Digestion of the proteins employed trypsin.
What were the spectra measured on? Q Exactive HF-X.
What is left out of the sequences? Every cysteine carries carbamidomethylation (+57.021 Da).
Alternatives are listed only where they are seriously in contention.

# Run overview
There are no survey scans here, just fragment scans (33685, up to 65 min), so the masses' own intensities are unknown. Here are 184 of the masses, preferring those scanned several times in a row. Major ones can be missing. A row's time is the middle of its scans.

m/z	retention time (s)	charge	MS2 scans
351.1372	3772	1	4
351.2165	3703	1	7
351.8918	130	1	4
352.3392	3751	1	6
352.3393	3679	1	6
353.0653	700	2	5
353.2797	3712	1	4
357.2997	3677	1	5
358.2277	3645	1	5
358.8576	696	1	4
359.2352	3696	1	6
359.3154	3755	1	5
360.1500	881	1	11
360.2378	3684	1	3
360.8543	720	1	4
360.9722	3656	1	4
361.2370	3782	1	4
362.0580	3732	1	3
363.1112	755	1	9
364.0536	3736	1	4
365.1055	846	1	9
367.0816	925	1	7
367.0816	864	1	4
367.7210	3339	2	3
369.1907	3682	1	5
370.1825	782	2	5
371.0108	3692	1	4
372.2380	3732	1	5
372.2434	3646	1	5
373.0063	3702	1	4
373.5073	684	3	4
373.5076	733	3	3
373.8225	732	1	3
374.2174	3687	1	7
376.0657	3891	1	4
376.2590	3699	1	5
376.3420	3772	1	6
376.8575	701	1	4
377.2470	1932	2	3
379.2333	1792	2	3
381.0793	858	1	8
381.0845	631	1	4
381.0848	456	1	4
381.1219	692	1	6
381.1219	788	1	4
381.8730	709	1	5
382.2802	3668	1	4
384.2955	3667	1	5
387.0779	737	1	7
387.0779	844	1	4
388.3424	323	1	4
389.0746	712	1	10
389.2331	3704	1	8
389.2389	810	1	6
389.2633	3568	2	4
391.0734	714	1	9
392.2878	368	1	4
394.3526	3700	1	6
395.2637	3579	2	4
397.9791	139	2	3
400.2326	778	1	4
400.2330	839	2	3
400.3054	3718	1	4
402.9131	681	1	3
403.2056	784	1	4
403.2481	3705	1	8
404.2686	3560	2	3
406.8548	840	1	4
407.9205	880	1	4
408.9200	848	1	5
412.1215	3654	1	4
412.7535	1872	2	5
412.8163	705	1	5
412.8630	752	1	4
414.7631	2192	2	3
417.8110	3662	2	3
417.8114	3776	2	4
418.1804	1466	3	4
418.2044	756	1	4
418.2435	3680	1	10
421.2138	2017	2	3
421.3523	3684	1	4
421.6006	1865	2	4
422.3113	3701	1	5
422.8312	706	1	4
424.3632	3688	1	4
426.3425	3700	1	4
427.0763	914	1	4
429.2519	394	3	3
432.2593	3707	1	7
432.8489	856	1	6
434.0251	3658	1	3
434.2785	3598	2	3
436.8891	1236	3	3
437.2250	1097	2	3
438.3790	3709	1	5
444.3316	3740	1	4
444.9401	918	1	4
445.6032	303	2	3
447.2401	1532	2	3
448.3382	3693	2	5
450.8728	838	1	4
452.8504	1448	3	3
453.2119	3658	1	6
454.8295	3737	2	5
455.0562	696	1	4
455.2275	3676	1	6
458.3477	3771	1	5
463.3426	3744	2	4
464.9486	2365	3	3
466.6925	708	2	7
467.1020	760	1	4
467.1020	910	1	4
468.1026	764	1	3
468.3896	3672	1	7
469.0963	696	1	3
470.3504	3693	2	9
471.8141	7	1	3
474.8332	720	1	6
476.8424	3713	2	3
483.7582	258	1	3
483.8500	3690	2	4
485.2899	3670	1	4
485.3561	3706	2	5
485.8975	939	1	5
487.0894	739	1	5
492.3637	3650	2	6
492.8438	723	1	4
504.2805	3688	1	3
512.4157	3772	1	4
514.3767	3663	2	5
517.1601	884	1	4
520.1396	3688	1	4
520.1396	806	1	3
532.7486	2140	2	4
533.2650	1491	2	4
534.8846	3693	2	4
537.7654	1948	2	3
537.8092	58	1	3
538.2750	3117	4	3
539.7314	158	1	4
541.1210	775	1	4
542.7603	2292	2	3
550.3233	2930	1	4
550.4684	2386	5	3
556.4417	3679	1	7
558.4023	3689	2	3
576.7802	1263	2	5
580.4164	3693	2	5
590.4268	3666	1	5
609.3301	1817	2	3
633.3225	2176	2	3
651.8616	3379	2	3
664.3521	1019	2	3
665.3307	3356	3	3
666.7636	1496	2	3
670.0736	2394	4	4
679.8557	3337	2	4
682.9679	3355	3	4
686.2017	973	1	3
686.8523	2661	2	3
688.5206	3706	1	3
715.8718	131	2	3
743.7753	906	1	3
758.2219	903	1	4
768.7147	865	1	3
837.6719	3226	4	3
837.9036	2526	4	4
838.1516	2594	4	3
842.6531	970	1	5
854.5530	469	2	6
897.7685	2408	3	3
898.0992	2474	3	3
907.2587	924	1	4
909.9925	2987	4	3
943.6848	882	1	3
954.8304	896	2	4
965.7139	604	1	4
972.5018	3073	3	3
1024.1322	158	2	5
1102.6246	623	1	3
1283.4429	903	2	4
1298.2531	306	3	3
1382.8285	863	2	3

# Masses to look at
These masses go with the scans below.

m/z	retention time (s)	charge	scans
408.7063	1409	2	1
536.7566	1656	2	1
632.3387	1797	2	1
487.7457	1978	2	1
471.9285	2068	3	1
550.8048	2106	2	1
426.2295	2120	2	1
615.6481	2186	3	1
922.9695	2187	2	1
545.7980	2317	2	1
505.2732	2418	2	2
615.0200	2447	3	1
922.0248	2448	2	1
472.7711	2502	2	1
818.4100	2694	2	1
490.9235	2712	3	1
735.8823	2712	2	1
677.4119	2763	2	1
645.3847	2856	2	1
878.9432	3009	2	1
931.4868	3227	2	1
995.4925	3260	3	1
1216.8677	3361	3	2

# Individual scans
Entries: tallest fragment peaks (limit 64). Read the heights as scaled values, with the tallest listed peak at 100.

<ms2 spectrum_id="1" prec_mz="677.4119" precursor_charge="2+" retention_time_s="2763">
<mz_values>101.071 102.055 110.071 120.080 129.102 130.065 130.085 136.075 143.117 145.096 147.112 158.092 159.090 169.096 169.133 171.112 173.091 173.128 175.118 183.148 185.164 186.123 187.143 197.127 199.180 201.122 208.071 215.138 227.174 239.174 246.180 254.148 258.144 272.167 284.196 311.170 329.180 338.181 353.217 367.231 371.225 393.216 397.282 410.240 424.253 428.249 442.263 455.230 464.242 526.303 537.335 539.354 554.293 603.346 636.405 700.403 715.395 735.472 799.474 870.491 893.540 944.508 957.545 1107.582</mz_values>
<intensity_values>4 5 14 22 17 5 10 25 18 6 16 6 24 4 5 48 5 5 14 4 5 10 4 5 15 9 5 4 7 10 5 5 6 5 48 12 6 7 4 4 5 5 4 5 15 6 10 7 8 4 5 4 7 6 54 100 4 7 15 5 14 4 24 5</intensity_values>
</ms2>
Candidate peptides:
1. AVLISAVPPLM[Oxidation]VK - 99%
Peak identities:
| m/z | ion |
|---|---|
| 129.102 | y_1-H2O+ |
| 130.085 | y_1-NH3+ |
| 143.117 | a_2+ |
| 147.112 | y_1+ |
| 169.133 | int(VP-CO) |
| 171.112 | b_2+ |
| 173.128 | int(IS-CO) |
| 197.127 | int(VP) |
| 199.180 | int(LI-CO) |
| 201.122 | int(IS) |
| 227.174 | int(LI) |
| 246.180 | y_2+ |
| 258.144 | int(SAV) |
| 284.196 | b_3+ |
| 371.225 | int(ISAV) |
| 393.216 | y_3+ |
| 397.282 | b_4+ |
| 455.230 | int(PPLM[Oxidation]) |
| 537.335 | b_6-H2O+ |
| 539.354 | y_5-CH4SO+ |
| 603.346 | y_5+ |
| 636.405 | b_7-H2O+ |
| 700.403 | y_6+ |
| 735.472 | y_7-CH4SO+ |
| 799.474 | y_7+ |
| 893.540 | y_9-CH4SO+ |
| 957.545 | y_9+ |

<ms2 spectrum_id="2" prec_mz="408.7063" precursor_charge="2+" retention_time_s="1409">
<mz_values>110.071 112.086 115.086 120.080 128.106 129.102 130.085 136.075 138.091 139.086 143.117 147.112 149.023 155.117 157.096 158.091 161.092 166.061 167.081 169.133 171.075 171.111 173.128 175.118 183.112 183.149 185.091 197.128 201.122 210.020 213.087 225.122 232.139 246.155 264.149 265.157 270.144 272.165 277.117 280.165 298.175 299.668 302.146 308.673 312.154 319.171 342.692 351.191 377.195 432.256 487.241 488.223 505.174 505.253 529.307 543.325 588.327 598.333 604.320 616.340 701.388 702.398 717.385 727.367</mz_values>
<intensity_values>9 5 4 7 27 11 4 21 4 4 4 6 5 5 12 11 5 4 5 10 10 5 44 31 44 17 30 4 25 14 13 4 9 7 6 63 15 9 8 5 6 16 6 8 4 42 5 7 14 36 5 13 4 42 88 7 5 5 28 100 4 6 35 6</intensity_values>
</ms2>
Candidate peptides:
1. DPVQMAR - 99%
Peak identities:
| m/z | ion |
|---|---|
| 112.086 | imm. R-NH3 |
| 158.091 | y_1-NH3+ |
| 175.118 | y_1+ |
| 185.091 | a_2+ |
| 213.087 | b_2+ |
| 246.155 | y_2+ |
| 312.154 | b_3+ |
| 351.191 | y_6++ |
| 377.195 | y_3+ |
| 487.241 | y_4-H2O+ |
| 488.223 | y_4-NH3+ |
| 505.253 | y_4+ |
| 604.320 | y_5+ |

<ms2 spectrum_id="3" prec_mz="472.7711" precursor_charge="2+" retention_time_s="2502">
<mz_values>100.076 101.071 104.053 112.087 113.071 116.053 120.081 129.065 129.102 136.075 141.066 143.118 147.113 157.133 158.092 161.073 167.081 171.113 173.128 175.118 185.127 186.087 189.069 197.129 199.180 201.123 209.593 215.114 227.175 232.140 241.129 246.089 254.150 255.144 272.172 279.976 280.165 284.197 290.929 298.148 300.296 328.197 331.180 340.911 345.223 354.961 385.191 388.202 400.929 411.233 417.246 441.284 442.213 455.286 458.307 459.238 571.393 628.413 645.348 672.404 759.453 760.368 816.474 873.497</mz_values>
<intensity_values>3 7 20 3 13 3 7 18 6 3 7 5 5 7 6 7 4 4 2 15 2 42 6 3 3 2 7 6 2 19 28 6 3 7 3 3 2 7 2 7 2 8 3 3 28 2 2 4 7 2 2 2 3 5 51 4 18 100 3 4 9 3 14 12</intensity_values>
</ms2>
Candidate peptides:
1. AGGMGLILGR - 99%
Peak identities:
| m/z | ion |
|---|---|
| 101.071 | a_2+ |
| 104.053 | imm. M |
| 112.087 | imm. R-NH3 |
| 129.065 | b_2+ |
| 143.118 | int(GL-CO) |
| 158.092 | a_3+ |
| 161.073 | int(GM-CO) |
| 171.113 | int(GL) |
| 175.118 | y_1+ |
| 186.087 | b_3+ |
| 189.069 | int(GM) |
| 199.180 | int(LI-CO) |
| 215.114 | y_2-NH3+ |
| 227.175 | int(LI) |
| 232.140 | y_2+ |
| 246.089 | int(GGM) |
| 284.197 | int(GLI) |
| 328.197 | y_3-NH3+ |
| 345.223 | y_3+ |
| 441.284 | y_4-NH3+ |
| 458.307 | y_4+ |
| 571.393 | y_5+ |
| 628.413 | y_6+ |
| 759.453 | y_7+ |
| 816.474 | y_8+ |
| 873.497 | y_9+ |

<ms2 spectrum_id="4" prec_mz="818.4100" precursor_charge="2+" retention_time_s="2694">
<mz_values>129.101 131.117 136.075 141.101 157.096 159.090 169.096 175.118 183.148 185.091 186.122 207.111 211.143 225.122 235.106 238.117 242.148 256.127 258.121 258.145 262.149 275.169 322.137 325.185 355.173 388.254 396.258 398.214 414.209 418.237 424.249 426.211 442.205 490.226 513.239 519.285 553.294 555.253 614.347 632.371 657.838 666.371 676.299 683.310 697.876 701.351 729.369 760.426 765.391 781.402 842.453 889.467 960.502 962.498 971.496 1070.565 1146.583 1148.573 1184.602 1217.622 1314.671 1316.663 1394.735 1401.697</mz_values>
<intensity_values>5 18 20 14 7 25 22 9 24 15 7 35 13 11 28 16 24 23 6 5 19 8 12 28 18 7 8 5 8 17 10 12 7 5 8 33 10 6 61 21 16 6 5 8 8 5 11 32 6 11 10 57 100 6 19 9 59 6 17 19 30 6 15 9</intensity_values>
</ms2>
Candidate peptides:
1. AYSPAWAEQITGVSR - 99%
Peak identities:
| m/z | ion |
|---|---|
| 129.101 | int(GV-CO) |
| 136.075 | imm. Y |
| 141.101 | int(PA-CO) |
| 157.096 | int(GV) |
| 159.090 | imm. W |
| 169.096 | int(PA) |
| 175.118 | y_1+ |
| 185.091 | int(SP) |
| 207.111 | a_2+ |
| 235.106 | b_2+ |
| 238.117 | int(SPA-H2O) |
| 242.148 | int(QI) |
| 256.127 | int(SPA) |
| 258.121 | int(AW) |
| 258.145 | int(TGV) |
| 262.149 | y_2+ |
| 322.137 | b_3+ |
| 355.173 | int(PAW) |
| 418.237 | y_4+ |
| 426.211 | int(PAWA) |
| 442.205 | int(SPAW) |
| 490.226 | b_5+ |
| 519.285 | y_5+ |
| 555.253 | int(PAWAE) |
| 632.371 | y_6+ |
| 657.838 | y_12++ |
| 676.299 | b_6+ |
| 683.310 | int(PAWAEQ) |
| 701.351 | y_13++ |
| 760.426 | y_7+ |
| 889.467 | y_8+ |
| 960.502 | y_9+ |
| 1146.583 | y_10+ |
| 1217.622 | y_11+ |
| 1314.671 | y_12+ |
| 1401.697 | y_13+ |

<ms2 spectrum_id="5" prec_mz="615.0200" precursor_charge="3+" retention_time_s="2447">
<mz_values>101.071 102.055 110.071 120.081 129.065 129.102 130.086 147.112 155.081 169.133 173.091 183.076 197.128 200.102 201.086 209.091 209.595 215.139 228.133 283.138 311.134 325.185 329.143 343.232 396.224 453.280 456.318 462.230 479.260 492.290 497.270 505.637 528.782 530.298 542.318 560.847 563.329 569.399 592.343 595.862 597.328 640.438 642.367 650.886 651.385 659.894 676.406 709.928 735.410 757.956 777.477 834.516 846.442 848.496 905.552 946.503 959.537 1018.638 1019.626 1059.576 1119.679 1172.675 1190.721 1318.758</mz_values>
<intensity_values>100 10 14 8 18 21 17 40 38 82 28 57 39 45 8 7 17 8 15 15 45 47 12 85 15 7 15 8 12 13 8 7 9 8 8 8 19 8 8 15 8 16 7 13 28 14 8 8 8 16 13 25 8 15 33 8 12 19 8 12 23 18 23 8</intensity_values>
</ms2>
Candidate peptides:
1. EAQPVQATLAGHALLPVK - 99%
Peak identities:
| m/z | ion |
|---|---|
| 101.071 | imm. Q |
| 102.055 | a_1+ |
| 110.071 | imm. H |
| 129.065 | int(AG) |
| 129.102 | y_1-H2O+ |
| 130.086 | y_1-NH3+ |
| 147.112 | y_1+ |
| 169.133 | int(PV-CO) |
| 173.091 | a_2+ |
| 183.076 | b_2-H2O+ |
| 197.128 | int(PV) |
| 200.102 | int(AQ) |
| 201.086 | b_2+ |
| 215.139 | int(TL) |
| 228.133 | int(VQ) |
| 311.134 | b_3-H2O+ |
| 325.185 | int(QPV) |
| 329.143 | b_3+ |
| 343.232 | y_3+ |
| 396.224 | int(AQPV) |
| 453.280 | y_9++ |
| 456.318 | y_4+ |
| 497.270 | int(PVQAT) |
| 505.637 | y_15+++ |
| 569.399 | y_5+ |
| 595.862 | y_12++ |
| 640.438 | y_6+ |
| 650.886 | y_13-H2O++ |
| 651.385 | y_13-NH3++ |
| 659.894 | y_13++ |
| 757.956 | y_15++ |
| 834.516 | y_8+ |
| 848.496 | y_17-H2O++ |
| 905.552 | y_9+ |
| 1018.638 | y_10+ |
| 1119.679 | y_11+ |
| 1190.721 | y_12+ |

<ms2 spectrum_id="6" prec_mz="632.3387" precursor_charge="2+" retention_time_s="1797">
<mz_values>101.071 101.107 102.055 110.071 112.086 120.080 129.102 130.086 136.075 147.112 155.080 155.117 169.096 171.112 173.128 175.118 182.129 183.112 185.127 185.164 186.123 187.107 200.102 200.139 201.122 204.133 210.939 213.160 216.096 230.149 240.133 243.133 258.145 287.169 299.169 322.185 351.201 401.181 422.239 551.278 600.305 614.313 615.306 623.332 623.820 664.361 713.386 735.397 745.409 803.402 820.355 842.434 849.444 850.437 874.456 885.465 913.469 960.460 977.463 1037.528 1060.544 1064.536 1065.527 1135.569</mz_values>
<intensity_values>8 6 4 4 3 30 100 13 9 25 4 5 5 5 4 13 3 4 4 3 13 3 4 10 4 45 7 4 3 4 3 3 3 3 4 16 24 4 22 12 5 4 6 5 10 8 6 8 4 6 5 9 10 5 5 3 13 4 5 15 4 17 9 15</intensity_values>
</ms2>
Candidate peptides:
1. KASQNALEAFGK - 99%
Peak identities:
| m/z | ion |
|---|---|
| 101.071 | imm. Q |
| 101.107 | a_1+ |
| 102.055 | imm. E |
| 120.080 | imm. F |
| 129.102 | y_1-H2O+ |
| 130.086 | y_1-NH3+ |
| 147.112 | y_1+ |
| 182.129 | b_2-H2O+ |
| 183.112 | b_2-NH3+ |
| 185.127 | int(AL) |
| 186.123 | y_2-H2O+ |
| 187.107 | y_2-NH3+ |
| 200.139 | b_2+ |
| 204.133 | y_2+ |
| 216.096 | int(SQ) |
| 243.133 | int(LE) |
| 287.169 | b_3+ |
| 299.169 | int(NAL) |
| 351.201 | y_3+ |
| 422.239 | y_4+ |
| 551.278 | y_5+ |
| 600.305 | b_6+ |
| 623.332 | parent-H2O++ |
| 623.820 | parent-NH3++ |
| 664.361 | y_6+ |
| 713.386 | b_7+ |
| 735.397 | y_7+ |
| 842.434 | b_8+ |
| 849.444 | y_8+ |
| 913.469 | b_9+ |
| 960.460 | y_9-NH3+ |
| 1060.544 | b_10+ |
| 1064.536 | y_10+ |
| 1135.569 | y_11+ |

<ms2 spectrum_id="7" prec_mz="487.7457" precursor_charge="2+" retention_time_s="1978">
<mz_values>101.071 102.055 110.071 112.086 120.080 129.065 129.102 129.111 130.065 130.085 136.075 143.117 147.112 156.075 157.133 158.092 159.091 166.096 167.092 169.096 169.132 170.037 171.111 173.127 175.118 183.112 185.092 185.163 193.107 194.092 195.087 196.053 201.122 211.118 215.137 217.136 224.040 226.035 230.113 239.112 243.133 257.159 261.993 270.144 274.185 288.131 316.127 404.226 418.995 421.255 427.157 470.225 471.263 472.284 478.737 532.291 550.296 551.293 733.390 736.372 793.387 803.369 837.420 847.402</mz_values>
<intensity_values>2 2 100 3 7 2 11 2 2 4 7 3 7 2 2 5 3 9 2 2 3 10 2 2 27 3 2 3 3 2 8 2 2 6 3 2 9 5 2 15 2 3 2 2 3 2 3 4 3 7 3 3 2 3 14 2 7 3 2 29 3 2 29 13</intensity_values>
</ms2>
Candidate peptides:
1. HTWEFVR - 99%
Peak identities:
| m/z | ion |
|---|---|
| 102.055 | imm. E |
| 110.071 | imm. H |
| 112.086 | imm. R-NH3 |
| 120.080 | imm. F |
| 129.111 | imm. R |
| 158.092 | y_1-NH3+ |
| 159.091 | imm. W |
| 175.118 | y_1+ |
| 211.118 | a_2+ |
| 239.112 | b_2+ |
| 257.159 | y_2-NH3+ |
| 274.185 | y_2+ |
| 288.131 | int(TW) |
| 316.127 | int(WE) |
| 404.226 | y_3-NH3+ |
| 421.255 | y_3+ |
| 478.737 | parent-H2O++ |
| 550.296 | y_4+ |
| 736.372 | y_5+ |
| 837.420 | y_6+ |

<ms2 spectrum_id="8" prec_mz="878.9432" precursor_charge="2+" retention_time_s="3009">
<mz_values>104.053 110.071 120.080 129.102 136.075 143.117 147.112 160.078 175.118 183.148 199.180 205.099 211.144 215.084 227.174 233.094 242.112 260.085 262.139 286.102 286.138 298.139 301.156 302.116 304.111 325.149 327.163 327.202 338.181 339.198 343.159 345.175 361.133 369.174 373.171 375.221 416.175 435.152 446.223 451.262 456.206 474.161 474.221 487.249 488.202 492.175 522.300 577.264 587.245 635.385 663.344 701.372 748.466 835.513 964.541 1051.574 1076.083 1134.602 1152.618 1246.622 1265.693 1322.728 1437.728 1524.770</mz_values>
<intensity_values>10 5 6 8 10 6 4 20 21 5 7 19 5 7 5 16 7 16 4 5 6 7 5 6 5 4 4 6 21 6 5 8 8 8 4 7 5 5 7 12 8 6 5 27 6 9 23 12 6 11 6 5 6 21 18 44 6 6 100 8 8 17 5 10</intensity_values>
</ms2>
Candidate peptides:
1. MTSDGITSESLLAIYR - 99%
Peak identities:
| m/z | ion |
|---|---|
| 104.053 | imm. M |
| 136.075 | imm. Y |
| 175.118 | y_1+ |
| 199.180 | int(LL-CO) |
| 205.099 | a_2+ |
| 215.084 | b_2-H2O+ |
| 227.174 | int(LL) |
| 233.094 | b_2+ |
| 260.085 | int(SDG) |
| 286.102 | int(TSD-H2O) |
| 286.138 | int(DGI) |
| 302.116 | b_3-H2O+ |
| 304.111 | int(TSD) |
| 338.181 | y_2+ |
| 361.133 | int(TSDG) |
| 373.171 | int(SDGI) |
| 435.152 | b_4+ |
| 451.262 | y_3+ |
| 474.161 | b_5-H2O+ |
| 492.175 | b_5+ |
| 522.300 | y_4+ |
| 587.245 | b_6-H2O+ |
| 635.385 | y_5+ |
| 748.466 | y_6+ |
| 964.541 | y_8+ |
| 1051.574 | y_9+ |
| 1134.602 | y_10-H2O+ |
| 1152.618 | y_10+ |
| 1265.693 | y_11+ |
| 1322.728 | y_12+ |
| 1524.770 | y_14+ |

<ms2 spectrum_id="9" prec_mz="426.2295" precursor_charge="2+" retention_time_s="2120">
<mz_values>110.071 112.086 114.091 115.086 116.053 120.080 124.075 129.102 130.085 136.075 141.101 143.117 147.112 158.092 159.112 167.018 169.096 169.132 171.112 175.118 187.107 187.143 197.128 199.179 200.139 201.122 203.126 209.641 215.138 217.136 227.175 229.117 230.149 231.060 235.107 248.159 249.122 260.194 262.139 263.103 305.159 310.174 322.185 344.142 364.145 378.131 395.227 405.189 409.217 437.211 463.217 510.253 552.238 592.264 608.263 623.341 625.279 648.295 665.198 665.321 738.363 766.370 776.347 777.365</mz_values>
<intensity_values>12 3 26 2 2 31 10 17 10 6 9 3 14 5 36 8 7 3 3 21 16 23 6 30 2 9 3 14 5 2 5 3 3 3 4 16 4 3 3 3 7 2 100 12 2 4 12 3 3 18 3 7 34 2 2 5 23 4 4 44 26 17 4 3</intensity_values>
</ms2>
Candidate peptides:
1. ILDDFTK - 99%
Peak identities:
| m/z | ion |
|---|---|
| 120.080 | imm. F |
| 129.102 | y_1-H2O+ |
| 130.085 | y_1-NH3+ |
| 147.112 | y_1+ |
| 199.179 | a_2+ |
| 227.175 | b_2+ |
| 230.149 | y_2-H2O+ |
| 248.159 | y_2+ |
| 344.142 | int(LDD) |
| 364.145 | int(DFT) |
| 378.131 | int(DDF) |
| 395.227 | y_3+ |
| 510.253 | y_4+ |
| 625.279 | y_5+ |
| 738.363 | y_6+ |

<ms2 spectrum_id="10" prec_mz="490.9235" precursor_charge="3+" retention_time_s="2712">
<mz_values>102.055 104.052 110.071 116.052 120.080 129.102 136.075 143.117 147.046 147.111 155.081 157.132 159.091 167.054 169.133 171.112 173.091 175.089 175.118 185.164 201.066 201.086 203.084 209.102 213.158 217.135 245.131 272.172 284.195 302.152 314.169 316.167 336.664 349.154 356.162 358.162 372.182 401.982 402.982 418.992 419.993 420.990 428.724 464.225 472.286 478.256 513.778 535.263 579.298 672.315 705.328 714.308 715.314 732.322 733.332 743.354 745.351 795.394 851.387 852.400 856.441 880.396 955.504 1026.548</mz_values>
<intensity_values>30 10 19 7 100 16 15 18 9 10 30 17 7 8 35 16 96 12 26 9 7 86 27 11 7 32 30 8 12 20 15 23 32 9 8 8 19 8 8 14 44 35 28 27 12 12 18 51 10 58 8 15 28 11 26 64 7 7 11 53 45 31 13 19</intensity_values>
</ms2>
Candidate peptides:
1. AELMAVLAHAGMTR - 99%
Peak identities:
| m/z | ion |
|---|---|
| 102.055 | imm. E |
| 104.052 | imm. M |
| 110.071 | imm. H |
| 143.117 | int(AV-CO) |
| 171.112 | int(AV) |
| 173.091 | a_2+ |
| 175.089 | int(MA-CO) |
| 175.118 | y_1+ |
| 185.164 | int(VL-CO) |
| 201.086 | b_2+ |
| 203.084 | int(MA) |
| 209.102 | int(AH) |
| 213.158 | int(VL) |
| 217.135 | int(LM-CO) |
| 245.131 | int(LM) |
| 284.195 | int(AVL) |
| 302.152 | int(MAV) |
| 314.169 | b_3+ |
| 316.167 | int(LMA) |
| 336.664 | y_6++ |
| 372.182 | y_7++ |
| 428.724 | y_8++ |
| 464.225 | y_4+ |
| 478.256 | y_9++ |
| 513.778 | y_10++ |
| 535.263 | y_5+ |
| 579.298 | y_11++ |
| 672.315 | y_6+ |
| 743.354 | y_7+ |
| 856.441 | y_8+ |
| 955.504 | y_9+ |
| 1026.548 | y_10+ |

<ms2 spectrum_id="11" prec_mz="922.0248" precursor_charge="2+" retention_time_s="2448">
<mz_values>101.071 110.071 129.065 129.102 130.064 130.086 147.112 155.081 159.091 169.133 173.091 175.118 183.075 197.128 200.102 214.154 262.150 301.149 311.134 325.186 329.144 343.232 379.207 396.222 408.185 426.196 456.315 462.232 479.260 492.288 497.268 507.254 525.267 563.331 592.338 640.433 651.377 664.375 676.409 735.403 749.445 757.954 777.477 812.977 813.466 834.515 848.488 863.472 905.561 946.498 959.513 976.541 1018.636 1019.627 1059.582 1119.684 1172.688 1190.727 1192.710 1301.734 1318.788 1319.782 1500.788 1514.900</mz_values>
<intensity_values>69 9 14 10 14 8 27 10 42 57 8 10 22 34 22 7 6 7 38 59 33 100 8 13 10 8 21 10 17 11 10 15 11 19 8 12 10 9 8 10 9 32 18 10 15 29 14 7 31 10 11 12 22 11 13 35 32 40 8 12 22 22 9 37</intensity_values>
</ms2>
The same neutral mass as scan 5, in a different charge state and at about the same time. Recurring here: scan 5's y_3+, y_4+, y_6+, y_8+, y_10+, y_11+, y_12+ and y_15++.
Candidate peptides:
1. EAQPVQATLAGHALLPVK - 99%
Peak identities:
| m/z | ion |
|---|---|
| 101.071 | imm. Q |
| 110.071 | imm. H |
| 129.065 | int(AG) |
| 129.102 | y_1-H2O+ |
| 130.086 | y_1-NH3+ |
| 147.112 | y_1+ |
| 169.133 | int(PV-CO) |
| 173.091 | a_2+ |
| 183.075 | b_2-H2O+ |
| 197.128 | int(PV) |
| 200.102 | int(AQ) |
| 301.149 | a_3+ |
| 311.134 | b_3-H2O+ |
| 325.186 | int(QPV) |
| 329.144 | b_3+ |
| 343.232 | y_3+ |
| 379.207 | int(LAGH) |
| 396.222 | int(AQPV) |
| 408.185 | b_4-H2O+ |
| 426.196 | b_4+ |
| 456.315 | y_4+ |
| 497.268 | a_5+ |
| 507.254 | b_5-H2O+ |
| 525.267 | b_5+ |
| 640.433 | y_6+ |
| 651.377 | y_13-NH3++ |
| 749.445 | y_15-NH3++ |
| 757.954 | y_15++ |
| 812.977 | y_16-H2O++ |
| 813.466 | y_16-NH3++ |
| 834.515 | y_8+ |
| 848.488 | y_17-H2O++ |
| 1018.636 | y_10+ |
| 1119.684 | y_11+ |
| 1190.727 | y_12+ |
| 1318.788 | y_13+ |
| 1319.782 | y_13+ 13C |
| 1514.900 | y_15+ |

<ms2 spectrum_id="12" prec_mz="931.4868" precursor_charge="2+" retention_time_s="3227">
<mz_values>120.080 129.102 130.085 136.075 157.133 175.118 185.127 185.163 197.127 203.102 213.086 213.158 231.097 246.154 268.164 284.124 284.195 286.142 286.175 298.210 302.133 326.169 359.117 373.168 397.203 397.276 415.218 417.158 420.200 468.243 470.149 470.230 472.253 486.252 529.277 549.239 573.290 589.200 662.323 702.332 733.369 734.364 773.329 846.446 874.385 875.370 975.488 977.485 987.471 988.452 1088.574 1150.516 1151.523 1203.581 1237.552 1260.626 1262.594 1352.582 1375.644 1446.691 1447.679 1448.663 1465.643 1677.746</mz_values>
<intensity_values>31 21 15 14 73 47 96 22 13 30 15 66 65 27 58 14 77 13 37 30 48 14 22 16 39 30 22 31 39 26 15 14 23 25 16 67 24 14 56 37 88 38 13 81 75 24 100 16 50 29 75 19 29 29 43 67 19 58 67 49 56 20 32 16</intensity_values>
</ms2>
Candidate peptides:
1. VLALLDSYLGDETPEAR - 90%
Peak identities:
| m/z | ion |
|---|---|
| 136.075 | imm. Y |
| 175.118 | y_1+ |
| 185.163 | a_2+ |
| 213.158 | b_2+ |
| 246.154 | y_2+ |
| 284.195 | b_3+ |
| 298.210 | int(LAL) |
| 397.276 | b_4+ |
| 472.253 | y_4+ |
| 573.290 | y_5+ |
| 702.332 | y_6+ |
| 874.385 | y_8+ |
| 987.471 | y_9+ |
| 1150.516 | y_10+ |
| 1237.552 | y_11+ |
| 1352.582 | y_12+ |
| 1447.679 | y_13-H2O+ |
| 1448.663 | y_13-NH3+ |
| 1465.643 | y_13+ |

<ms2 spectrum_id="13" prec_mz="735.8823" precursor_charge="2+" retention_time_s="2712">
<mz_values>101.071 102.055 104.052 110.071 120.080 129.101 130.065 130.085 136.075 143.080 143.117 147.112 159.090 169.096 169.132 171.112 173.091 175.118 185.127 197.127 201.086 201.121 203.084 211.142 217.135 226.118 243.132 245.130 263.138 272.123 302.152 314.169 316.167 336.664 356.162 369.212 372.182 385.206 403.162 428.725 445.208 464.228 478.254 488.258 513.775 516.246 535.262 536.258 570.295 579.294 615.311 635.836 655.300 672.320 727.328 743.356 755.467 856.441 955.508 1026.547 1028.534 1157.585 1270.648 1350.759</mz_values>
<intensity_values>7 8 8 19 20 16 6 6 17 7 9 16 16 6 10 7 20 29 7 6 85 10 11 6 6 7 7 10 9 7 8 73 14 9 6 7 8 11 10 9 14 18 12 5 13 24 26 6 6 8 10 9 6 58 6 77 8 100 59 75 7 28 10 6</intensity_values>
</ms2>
The same neutral mass as scan 10, in a different charge state and at about the same time. The peaks in common include that scan's y_7++, y_8+, y_8++, y_9+, y_9++, y_10+, y_10++ and y_11++.
Candidate peptides:
1. AELMAVLAHAGMTR - 99%
Peak identities:
| m/z | ion |
|---|---|
| 102.055 | imm. E |
| 104.052 | imm. M |
| 110.071 | imm. H |
| 143.117 | int(AV-CO) |
| 171.112 | int(AV) |
| 173.091 | a_2+ |
| 175.118 | y_1+ |
| 185.127 | int(LA) |
| 201.086 | b_2+ |
| 203.084 | int(MA) |
| 217.135 | int(LM-CO) |
| 243.132 | int(EL) |
| 245.130 | int(LM) |
| 302.152 | int(MAV) |
| 314.169 | b_3+ |
| 316.167 | int(LMA) |
| 372.182 | y_7++ |
| 428.725 | y_8++ |
| 445.208 | b_4+ |
| 464.228 | y_4+ |
| 478.254 | y_9++ |
| 513.775 | y_10++ |
| 516.246 | b_5+ |
| 535.262 | y_5+ |
| 570.295 | y_11-H2O++ |
| 579.294 | y_11++ |
| 615.311 | b_6+ |
| 635.836 | y_12++ |
| 655.300 | y_6-NH3+ |
| 672.320 | y_6+ |
| 743.356 | y_7+ |
| 856.441 | y_8+ |
| 955.508 | y_9+ |
| 1026.547 | y_10+ |
| 1157.585 | y_11+ |

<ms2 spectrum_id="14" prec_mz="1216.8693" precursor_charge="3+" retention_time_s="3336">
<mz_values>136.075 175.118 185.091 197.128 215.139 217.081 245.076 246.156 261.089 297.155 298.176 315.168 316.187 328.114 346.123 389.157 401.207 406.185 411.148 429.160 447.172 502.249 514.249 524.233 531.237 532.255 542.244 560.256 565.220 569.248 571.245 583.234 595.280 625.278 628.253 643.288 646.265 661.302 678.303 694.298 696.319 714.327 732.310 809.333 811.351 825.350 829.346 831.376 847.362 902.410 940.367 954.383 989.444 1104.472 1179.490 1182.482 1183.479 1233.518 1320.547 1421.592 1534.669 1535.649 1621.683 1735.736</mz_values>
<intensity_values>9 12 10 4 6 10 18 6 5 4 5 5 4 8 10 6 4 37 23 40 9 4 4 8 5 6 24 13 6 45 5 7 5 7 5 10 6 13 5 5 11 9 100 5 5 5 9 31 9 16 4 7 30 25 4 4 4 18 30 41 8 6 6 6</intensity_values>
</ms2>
Candidate peptides: no confident match

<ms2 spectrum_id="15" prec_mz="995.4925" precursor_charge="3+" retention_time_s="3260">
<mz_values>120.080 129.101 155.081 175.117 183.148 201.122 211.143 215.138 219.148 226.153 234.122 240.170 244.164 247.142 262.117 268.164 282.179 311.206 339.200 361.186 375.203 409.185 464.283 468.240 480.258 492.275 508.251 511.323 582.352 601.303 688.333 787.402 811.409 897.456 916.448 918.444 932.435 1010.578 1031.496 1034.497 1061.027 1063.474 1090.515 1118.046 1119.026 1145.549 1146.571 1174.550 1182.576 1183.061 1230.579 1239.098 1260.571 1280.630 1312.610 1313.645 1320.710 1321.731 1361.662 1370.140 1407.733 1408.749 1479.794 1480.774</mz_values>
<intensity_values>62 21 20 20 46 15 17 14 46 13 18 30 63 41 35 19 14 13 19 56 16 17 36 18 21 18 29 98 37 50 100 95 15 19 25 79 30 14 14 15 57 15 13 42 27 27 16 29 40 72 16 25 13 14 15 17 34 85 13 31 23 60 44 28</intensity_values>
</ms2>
Candidate peptides:
1. VFNFIENPYRPVTFDNLMVSPQNSR - 99%
Peak identities:
| m/z | ion |
|---|---|
| 120.080 | imm. F |
| 175.117 | y_1+ |
| 219.148 | a_2+ |
| 247.142 | b_2+ |
| 361.186 | b_3+ |
| 375.203 | int(NFI) |
| 409.185 | int(FNF) |
| 480.258 | a_4+ |
| 508.251 | b_4+ |
| 601.303 | y_5+ |
| 688.333 | y_6+ |
| 787.402 | y_7+ |
| 918.444 | y_8+ |
| 1061.027 | y_18++ |
| 1090.515 | b_18-H2O++ |
| 1118.046 | y_19++ |
| 1145.549 | y_10+ |
| 1182.576 | y_20++ |
| 1230.579 | y_21-NH3++ |
| 1239.098 | y_21++ |
| 1280.630 | b_10+ |

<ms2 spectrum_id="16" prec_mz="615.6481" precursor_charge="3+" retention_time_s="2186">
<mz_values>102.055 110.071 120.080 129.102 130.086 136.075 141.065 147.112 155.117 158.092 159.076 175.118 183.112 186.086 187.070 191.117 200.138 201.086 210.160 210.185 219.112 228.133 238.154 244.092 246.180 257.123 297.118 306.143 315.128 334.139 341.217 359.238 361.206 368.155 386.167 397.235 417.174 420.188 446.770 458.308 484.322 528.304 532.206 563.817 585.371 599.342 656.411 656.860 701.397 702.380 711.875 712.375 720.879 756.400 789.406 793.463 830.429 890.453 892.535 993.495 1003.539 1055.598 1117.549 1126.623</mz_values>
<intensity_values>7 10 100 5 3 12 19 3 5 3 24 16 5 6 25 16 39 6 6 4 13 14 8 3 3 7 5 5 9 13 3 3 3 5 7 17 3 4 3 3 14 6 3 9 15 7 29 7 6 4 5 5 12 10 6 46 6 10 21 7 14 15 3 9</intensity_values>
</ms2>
Candidate peptides:
1. GEFAENAAYVHATPVIR - 99%
Peak identities:
| m/z | ion |
|---|---|
| 102.055 | imm. E |
| 110.071 | imm. H |
| 120.080 | imm. F |
| 136.075 | imm. Y |
| 158.092 | y_1-NH3+ |
| 159.076 | a_2+ |
| 175.118 | y_1+ |
| 186.086 | int(NA) |
| 187.070 | b_2+ |
| 191.117 | int(FA-CO) |
| 201.086 | int(AE) |
| 219.112 | int(FA) |
| 244.092 | int(EN) |
| 257.123 | int(NAA) |
| 297.118 | int(AEN-H2O) |
| 306.143 | a_3+ |
| 315.128 | int(AEN) |
| 334.139 | b_3+ |
| 386.167 | int(AENA) |
| 397.235 | y_7++ |
| 420.188 | int(NAAY) |
| 446.770 | y_8++ |
| 484.322 | y_4+ |
| 528.304 | y_9++ |
| 563.817 | y_10++ |
| 585.371 | y_5+ |
| 599.342 | y_11++ |
| 656.411 | y_6+ |
| 711.875 | y_13-H2O++ |
| 712.375 | y_13-NH3++ |
| 720.879 | y_13++ |
| 756.400 | y_14++ |
| 793.463 | y_7+ |
| 892.535 | y_8+ |
| 1055.598 | y_9+ |
| 1126.623 | y_10+ |

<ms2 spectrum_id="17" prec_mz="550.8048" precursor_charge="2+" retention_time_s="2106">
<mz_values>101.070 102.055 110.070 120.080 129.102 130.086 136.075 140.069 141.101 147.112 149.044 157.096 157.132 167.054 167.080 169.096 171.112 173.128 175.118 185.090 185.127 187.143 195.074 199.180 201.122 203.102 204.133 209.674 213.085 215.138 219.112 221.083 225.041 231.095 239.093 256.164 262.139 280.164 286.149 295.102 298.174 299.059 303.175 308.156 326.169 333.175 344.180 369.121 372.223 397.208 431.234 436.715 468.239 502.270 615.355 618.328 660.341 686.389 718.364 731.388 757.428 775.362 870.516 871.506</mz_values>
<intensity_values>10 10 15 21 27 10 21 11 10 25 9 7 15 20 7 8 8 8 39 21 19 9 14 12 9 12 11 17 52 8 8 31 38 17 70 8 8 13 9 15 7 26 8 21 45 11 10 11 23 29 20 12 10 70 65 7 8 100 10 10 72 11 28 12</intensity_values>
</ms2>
Candidate peptides:
1. ETLAALAQQR - 99%
Peak identities:
| m/z | ion |
|---|---|
| 101.070 | imm. Q |
| 102.055 | a_1+ |
| 157.132 | int(LA-CO) |
| 175.118 | y_1+ |
| 185.127 | int(LA) |
| 187.143 | int(TL-CO) |
| 203.102 | a_2+ |
| 213.085 | b_2-H2O+ |
| 215.138 | int(TL) |
| 231.095 | b_2+ |
| 256.164 | int(LAA) |
| 286.149 | y_2-NH3+ |
| 303.175 | y_2+ |
| 326.169 | b_3-H2O+ |
| 344.180 | b_3+ |
| 397.208 | b_4-H2O+ |
| 431.234 | y_3+ |
| 468.239 | b_5-H2O+ |
| 502.270 | y_4+ |
| 615.355 | y_5+ |
| 686.389 | y_6+ |
| 757.428 | y_7+ |
| 870.516 | y_8+ |

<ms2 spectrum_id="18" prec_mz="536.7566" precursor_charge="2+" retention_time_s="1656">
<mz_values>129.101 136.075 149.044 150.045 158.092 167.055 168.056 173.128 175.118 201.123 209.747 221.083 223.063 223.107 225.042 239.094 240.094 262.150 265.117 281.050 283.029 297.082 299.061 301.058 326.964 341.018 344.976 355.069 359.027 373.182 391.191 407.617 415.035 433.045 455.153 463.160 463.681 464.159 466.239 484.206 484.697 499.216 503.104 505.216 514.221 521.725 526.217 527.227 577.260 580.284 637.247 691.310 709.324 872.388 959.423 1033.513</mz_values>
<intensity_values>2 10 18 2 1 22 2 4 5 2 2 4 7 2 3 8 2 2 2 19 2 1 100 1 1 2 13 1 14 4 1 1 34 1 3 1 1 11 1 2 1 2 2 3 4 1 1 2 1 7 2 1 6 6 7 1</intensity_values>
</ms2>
Candidate peptides:
1. LSYENYQR - 90%
Peak identities:
| m/z | ion |
|---|---|
| 136.075 | imm. Y |
| 158.092 | y_1-NH3+ |
| 173.128 | a_2+ |
| 175.118 | y_1+ |
| 201.123 | b_2+ |
| 466.239 | y_3+ |
| 580.284 | y_4+ |
| 691.310 | y_5-H2O+ |
| 709.324 | y_5+ |
| 872.388 | y_6+ |
| 959.423 | y_7+ |

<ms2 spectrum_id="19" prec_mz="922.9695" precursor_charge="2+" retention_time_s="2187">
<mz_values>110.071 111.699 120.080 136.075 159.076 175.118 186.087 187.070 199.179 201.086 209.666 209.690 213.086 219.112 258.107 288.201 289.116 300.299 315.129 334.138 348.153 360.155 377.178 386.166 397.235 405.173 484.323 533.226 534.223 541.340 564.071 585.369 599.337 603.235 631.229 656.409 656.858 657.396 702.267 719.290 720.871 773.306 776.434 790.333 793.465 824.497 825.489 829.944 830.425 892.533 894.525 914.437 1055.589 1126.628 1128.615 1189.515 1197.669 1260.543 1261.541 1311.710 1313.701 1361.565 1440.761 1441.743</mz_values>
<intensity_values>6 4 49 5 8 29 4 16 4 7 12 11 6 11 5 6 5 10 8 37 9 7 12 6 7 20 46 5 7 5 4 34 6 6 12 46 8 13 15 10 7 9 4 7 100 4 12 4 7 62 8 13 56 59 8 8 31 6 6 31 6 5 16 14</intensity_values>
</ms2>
Same neutral mass as scan 16, at another charge and at about the same time. The peaks in common include scan 16's y_5+, y_6+, y_7+, y_8+, y_9+, y_10+, y_11++ and y_13++.
Candidate peptides:
1. GEFAENAAYVHATPVIR - 99%
Peak identities:
| m/z | ion |
|---|---|
| 110.071 | imm. H |
| 120.080 | imm. F |
| 136.075 | imm. Y |
| 159.076 | a_2+ |
| 175.118 | y_1+ |
| 186.087 | int(NA) |
| 187.070 | b_2+ |
| 201.086 | int(AE) |
| 219.112 | int(FA) |
| 288.201 | y_2+ |
| 315.129 | int(AEN) |
| 334.138 | b_3+ |
| 348.153 | int(EFA) |
| 377.178 | a_4+ |
| 386.166 | int(AENA) |
| 405.173 | b_4+ |
| 484.323 | y_4+ |
| 534.223 | b_5+ |
| 585.369 | y_5+ |
| 599.337 | y_11++ |
| 631.229 | b_6-NH3+ |
| 656.409 | y_6+ |
| 702.267 | b_7-NH3+ |
| 719.290 | b_7+ |
| 720.871 | y_13++ |
| 773.306 | b_8-NH3+ |
| 776.434 | y_7-NH3+ |
| 790.333 | b_8+ |
| 793.465 | y_7+ |
| 892.533 | y_8+ |
| 1055.589 | y_9+ |
| 1126.628 | y_10+ |
| 1189.515 | b_11+ |
| 1197.669 | y_11+ |
| 1260.543 | b_12+ |
| 1261.541 | b_12+ 13C |
| 1311.710 | y_12+ |
| 1440.761 | y_13+ |

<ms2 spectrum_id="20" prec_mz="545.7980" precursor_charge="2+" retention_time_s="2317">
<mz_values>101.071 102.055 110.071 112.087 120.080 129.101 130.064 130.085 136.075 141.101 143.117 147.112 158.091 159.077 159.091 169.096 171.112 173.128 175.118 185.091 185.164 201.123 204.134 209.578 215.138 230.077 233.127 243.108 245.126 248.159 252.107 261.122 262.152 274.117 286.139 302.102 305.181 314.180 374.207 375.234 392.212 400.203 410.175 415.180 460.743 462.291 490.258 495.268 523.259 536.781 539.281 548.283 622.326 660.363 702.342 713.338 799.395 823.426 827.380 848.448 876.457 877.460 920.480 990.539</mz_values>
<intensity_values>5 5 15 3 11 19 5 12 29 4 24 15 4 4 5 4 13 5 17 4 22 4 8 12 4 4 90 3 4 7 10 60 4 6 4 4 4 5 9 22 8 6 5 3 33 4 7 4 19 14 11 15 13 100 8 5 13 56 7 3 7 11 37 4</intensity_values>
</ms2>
Candidate peptides:
1. VAPYLGDLSR - 99%
Peak identities:
| m/z | ion |
|---|---|
| 112.087 | imm. R-NH3 |
| 136.075 | imm. Y |
| 143.117 | a_2+ |
| 158.091 | y_1-NH3+ |
| 171.112 | b_2+ |
| 175.118 | y_1+ |
| 245.126 | y_2-NH3+ |
| 262.152 | y_2+ |
| 286.139 | int(LGD) |
| 374.207 | int(PYL) |
| 375.234 | y_3+ |
| 460.743 | y_8++ |
| 490.258 | y_4+ |
| 660.363 | y_6+ |
| 823.426 | y_7+ |
| 920.480 | y_8+ |

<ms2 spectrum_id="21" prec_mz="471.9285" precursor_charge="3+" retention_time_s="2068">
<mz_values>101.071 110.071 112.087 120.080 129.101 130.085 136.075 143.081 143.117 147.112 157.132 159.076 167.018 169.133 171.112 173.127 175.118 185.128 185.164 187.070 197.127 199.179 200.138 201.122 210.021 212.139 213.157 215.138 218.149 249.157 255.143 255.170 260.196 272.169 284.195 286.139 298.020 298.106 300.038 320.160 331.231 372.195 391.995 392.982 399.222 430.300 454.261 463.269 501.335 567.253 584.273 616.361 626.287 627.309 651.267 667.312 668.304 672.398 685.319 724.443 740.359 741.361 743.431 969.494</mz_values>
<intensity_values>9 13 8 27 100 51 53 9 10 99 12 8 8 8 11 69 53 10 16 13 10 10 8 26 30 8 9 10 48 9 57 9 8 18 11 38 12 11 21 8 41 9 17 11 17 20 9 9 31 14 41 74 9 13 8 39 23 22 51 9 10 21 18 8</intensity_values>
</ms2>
Candidate peptides:
1. NTRPDTLDAVLAK - 99%
Peak identities:
| m/z | ion |
|---|---|
| 112.087 | imm. R-NH3 |
| 129.101 | y_1-H2O+ |
| 130.085 | y_1-NH3+ |
| 147.112 | y_1+ |
| 200.138 | y_2-H2O+ |
| 201.122 | y_2-NH3+ |
| 218.149 | y_2+ |
| 284.195 | int(AVL) |
| 286.139 | int(DAV) |
| 331.231 | y_3+ |
| 372.195 | b_3+ |
| 399.222 | int(LDAV) |
| 430.300 | y_4+ |
| 501.335 | y_5+ |
| 567.253 | b_5-NH3+ |
| 584.273 | b_5+ |
| 616.361 | y_6+ |
| 667.312 | b_6-H2O+ |
| 685.319 | b_6+ |

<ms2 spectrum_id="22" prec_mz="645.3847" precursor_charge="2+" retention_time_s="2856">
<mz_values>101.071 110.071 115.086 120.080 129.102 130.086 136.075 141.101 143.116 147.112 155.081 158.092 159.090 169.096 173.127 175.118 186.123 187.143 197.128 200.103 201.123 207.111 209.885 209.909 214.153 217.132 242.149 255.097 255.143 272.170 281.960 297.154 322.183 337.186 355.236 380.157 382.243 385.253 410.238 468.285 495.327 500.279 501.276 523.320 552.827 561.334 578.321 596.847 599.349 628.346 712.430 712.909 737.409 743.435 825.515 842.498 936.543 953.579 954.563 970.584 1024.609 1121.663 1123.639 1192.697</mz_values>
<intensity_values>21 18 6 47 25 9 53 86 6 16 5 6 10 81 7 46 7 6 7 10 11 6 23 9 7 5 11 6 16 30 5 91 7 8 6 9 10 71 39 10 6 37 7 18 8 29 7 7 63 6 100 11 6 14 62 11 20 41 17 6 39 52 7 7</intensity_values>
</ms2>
Candidate peptides:
1. PAPAQLLVDIPR - 99%
Peak identities:
| m/z | ion |
|---|---|
| 101.071 | imm. Q |
| 141.101 | a_2+ |
| 158.092 | y_1-NH3+ |
| 169.096 | b_2+ |
| 175.118 | y_1+ |
| 200.103 | int(AQ) |
| 214.153 | int(QL-CO) |
| 242.149 | int(QL) |
| 255.143 | y_2-NH3+ |
| 272.170 | y_2+ |
| 297.154 | int(PAQ) |
| 337.186 | b_4+ |
| 385.253 | y_3+ |
| 410.238 | int(PAQL) |
| 468.285 | y_8-H2O++ |
| 500.279 | y_4+ |
| 523.320 | int(PAQLL) |
| 552.827 | y_10-NH3++ |
| 561.334 | y_10++ |
| 578.321 | b_6+ |
| 596.847 | y_11++ |
| 599.349 | y_5+ |
| 712.430 | y_6+ |
| 825.515 | y_7+ |
| 936.543 | y_8-NH3+ |
| 953.579 | y_8+ |
| 1024.609 | y_9+ |
| 1121.663 | y_10+ |
| 1192.697 | y_11+ |

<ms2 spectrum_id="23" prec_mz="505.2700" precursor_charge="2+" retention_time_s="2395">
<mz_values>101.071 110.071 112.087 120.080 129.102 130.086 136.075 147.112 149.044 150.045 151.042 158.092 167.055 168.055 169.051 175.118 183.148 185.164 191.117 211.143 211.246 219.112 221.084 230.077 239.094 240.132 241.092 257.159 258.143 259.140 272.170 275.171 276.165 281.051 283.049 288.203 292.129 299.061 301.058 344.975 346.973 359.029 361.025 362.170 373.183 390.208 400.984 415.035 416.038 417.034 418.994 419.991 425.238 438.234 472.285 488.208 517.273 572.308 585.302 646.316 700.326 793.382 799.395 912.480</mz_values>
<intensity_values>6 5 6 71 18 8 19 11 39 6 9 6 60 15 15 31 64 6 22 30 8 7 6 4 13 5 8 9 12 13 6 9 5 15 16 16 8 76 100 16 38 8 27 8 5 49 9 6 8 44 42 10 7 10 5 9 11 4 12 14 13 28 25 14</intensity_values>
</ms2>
Candidate peptides:
1. PLVDFYQK - 99%
Peak identities:
| m/z | ion |
|---|---|
| 101.071 | imm. Q |
| 120.080 | imm. F |
| 129.102 | y_1-H2O+ |
| 130.086 | y_1-NH3+ |
| 136.075 | imm. Y |
| 147.112 | y_1+ |
| 183.148 | a_2+ |
| 211.143 | b_2+ |
| 257.159 | y_2-H2O+ |
| 258.143 | y_2-NH3+ |
| 275.171 | y_2+ |
| 362.170 | int(VDF) |
| 425.238 | b_4+ |
| 438.234 | y_3+ |
| 572.308 | b_5+ |
| 585.302 | y_4+ |
| 700.326 | y_5+ |
| 799.395 | y_6+ |
| 912.480 | y_7+ |

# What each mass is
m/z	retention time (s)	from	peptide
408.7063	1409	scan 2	DPVQMAR
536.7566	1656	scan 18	LSYENYQR
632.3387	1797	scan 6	KASQNALEAFGK
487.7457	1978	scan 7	HTWEFVR
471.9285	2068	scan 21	NTRPDTLDAVLAK
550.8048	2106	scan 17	ETLAALAQQR
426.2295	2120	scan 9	ILDDFTK
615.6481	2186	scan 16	GEFAENAAYVHATPVIR
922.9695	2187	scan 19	GEFAENAAYVHATPVIR
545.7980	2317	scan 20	VAPYLGDLSR
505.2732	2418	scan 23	PLVDFYQK
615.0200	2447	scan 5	EAQPVQATLAGHALLPVK
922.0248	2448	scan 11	EAQPVQATLAGHALLPVK
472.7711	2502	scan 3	AGGMGLILGR
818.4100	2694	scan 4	AYSPAWAEQITGVSR
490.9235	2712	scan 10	AELMAVLAHAGMTR
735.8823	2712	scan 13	AELMAVLAHAGMTR
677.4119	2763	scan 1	AVLISAVPPLM[Oxidation]VK
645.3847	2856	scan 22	PAPAQLLVDIPR
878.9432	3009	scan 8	MTSDGITSESLLAIYR
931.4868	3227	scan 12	VLALLDSYLGDETPEAR
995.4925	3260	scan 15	VFNFIENPYRPVTFDNLMVSPQNSR
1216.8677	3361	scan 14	unknown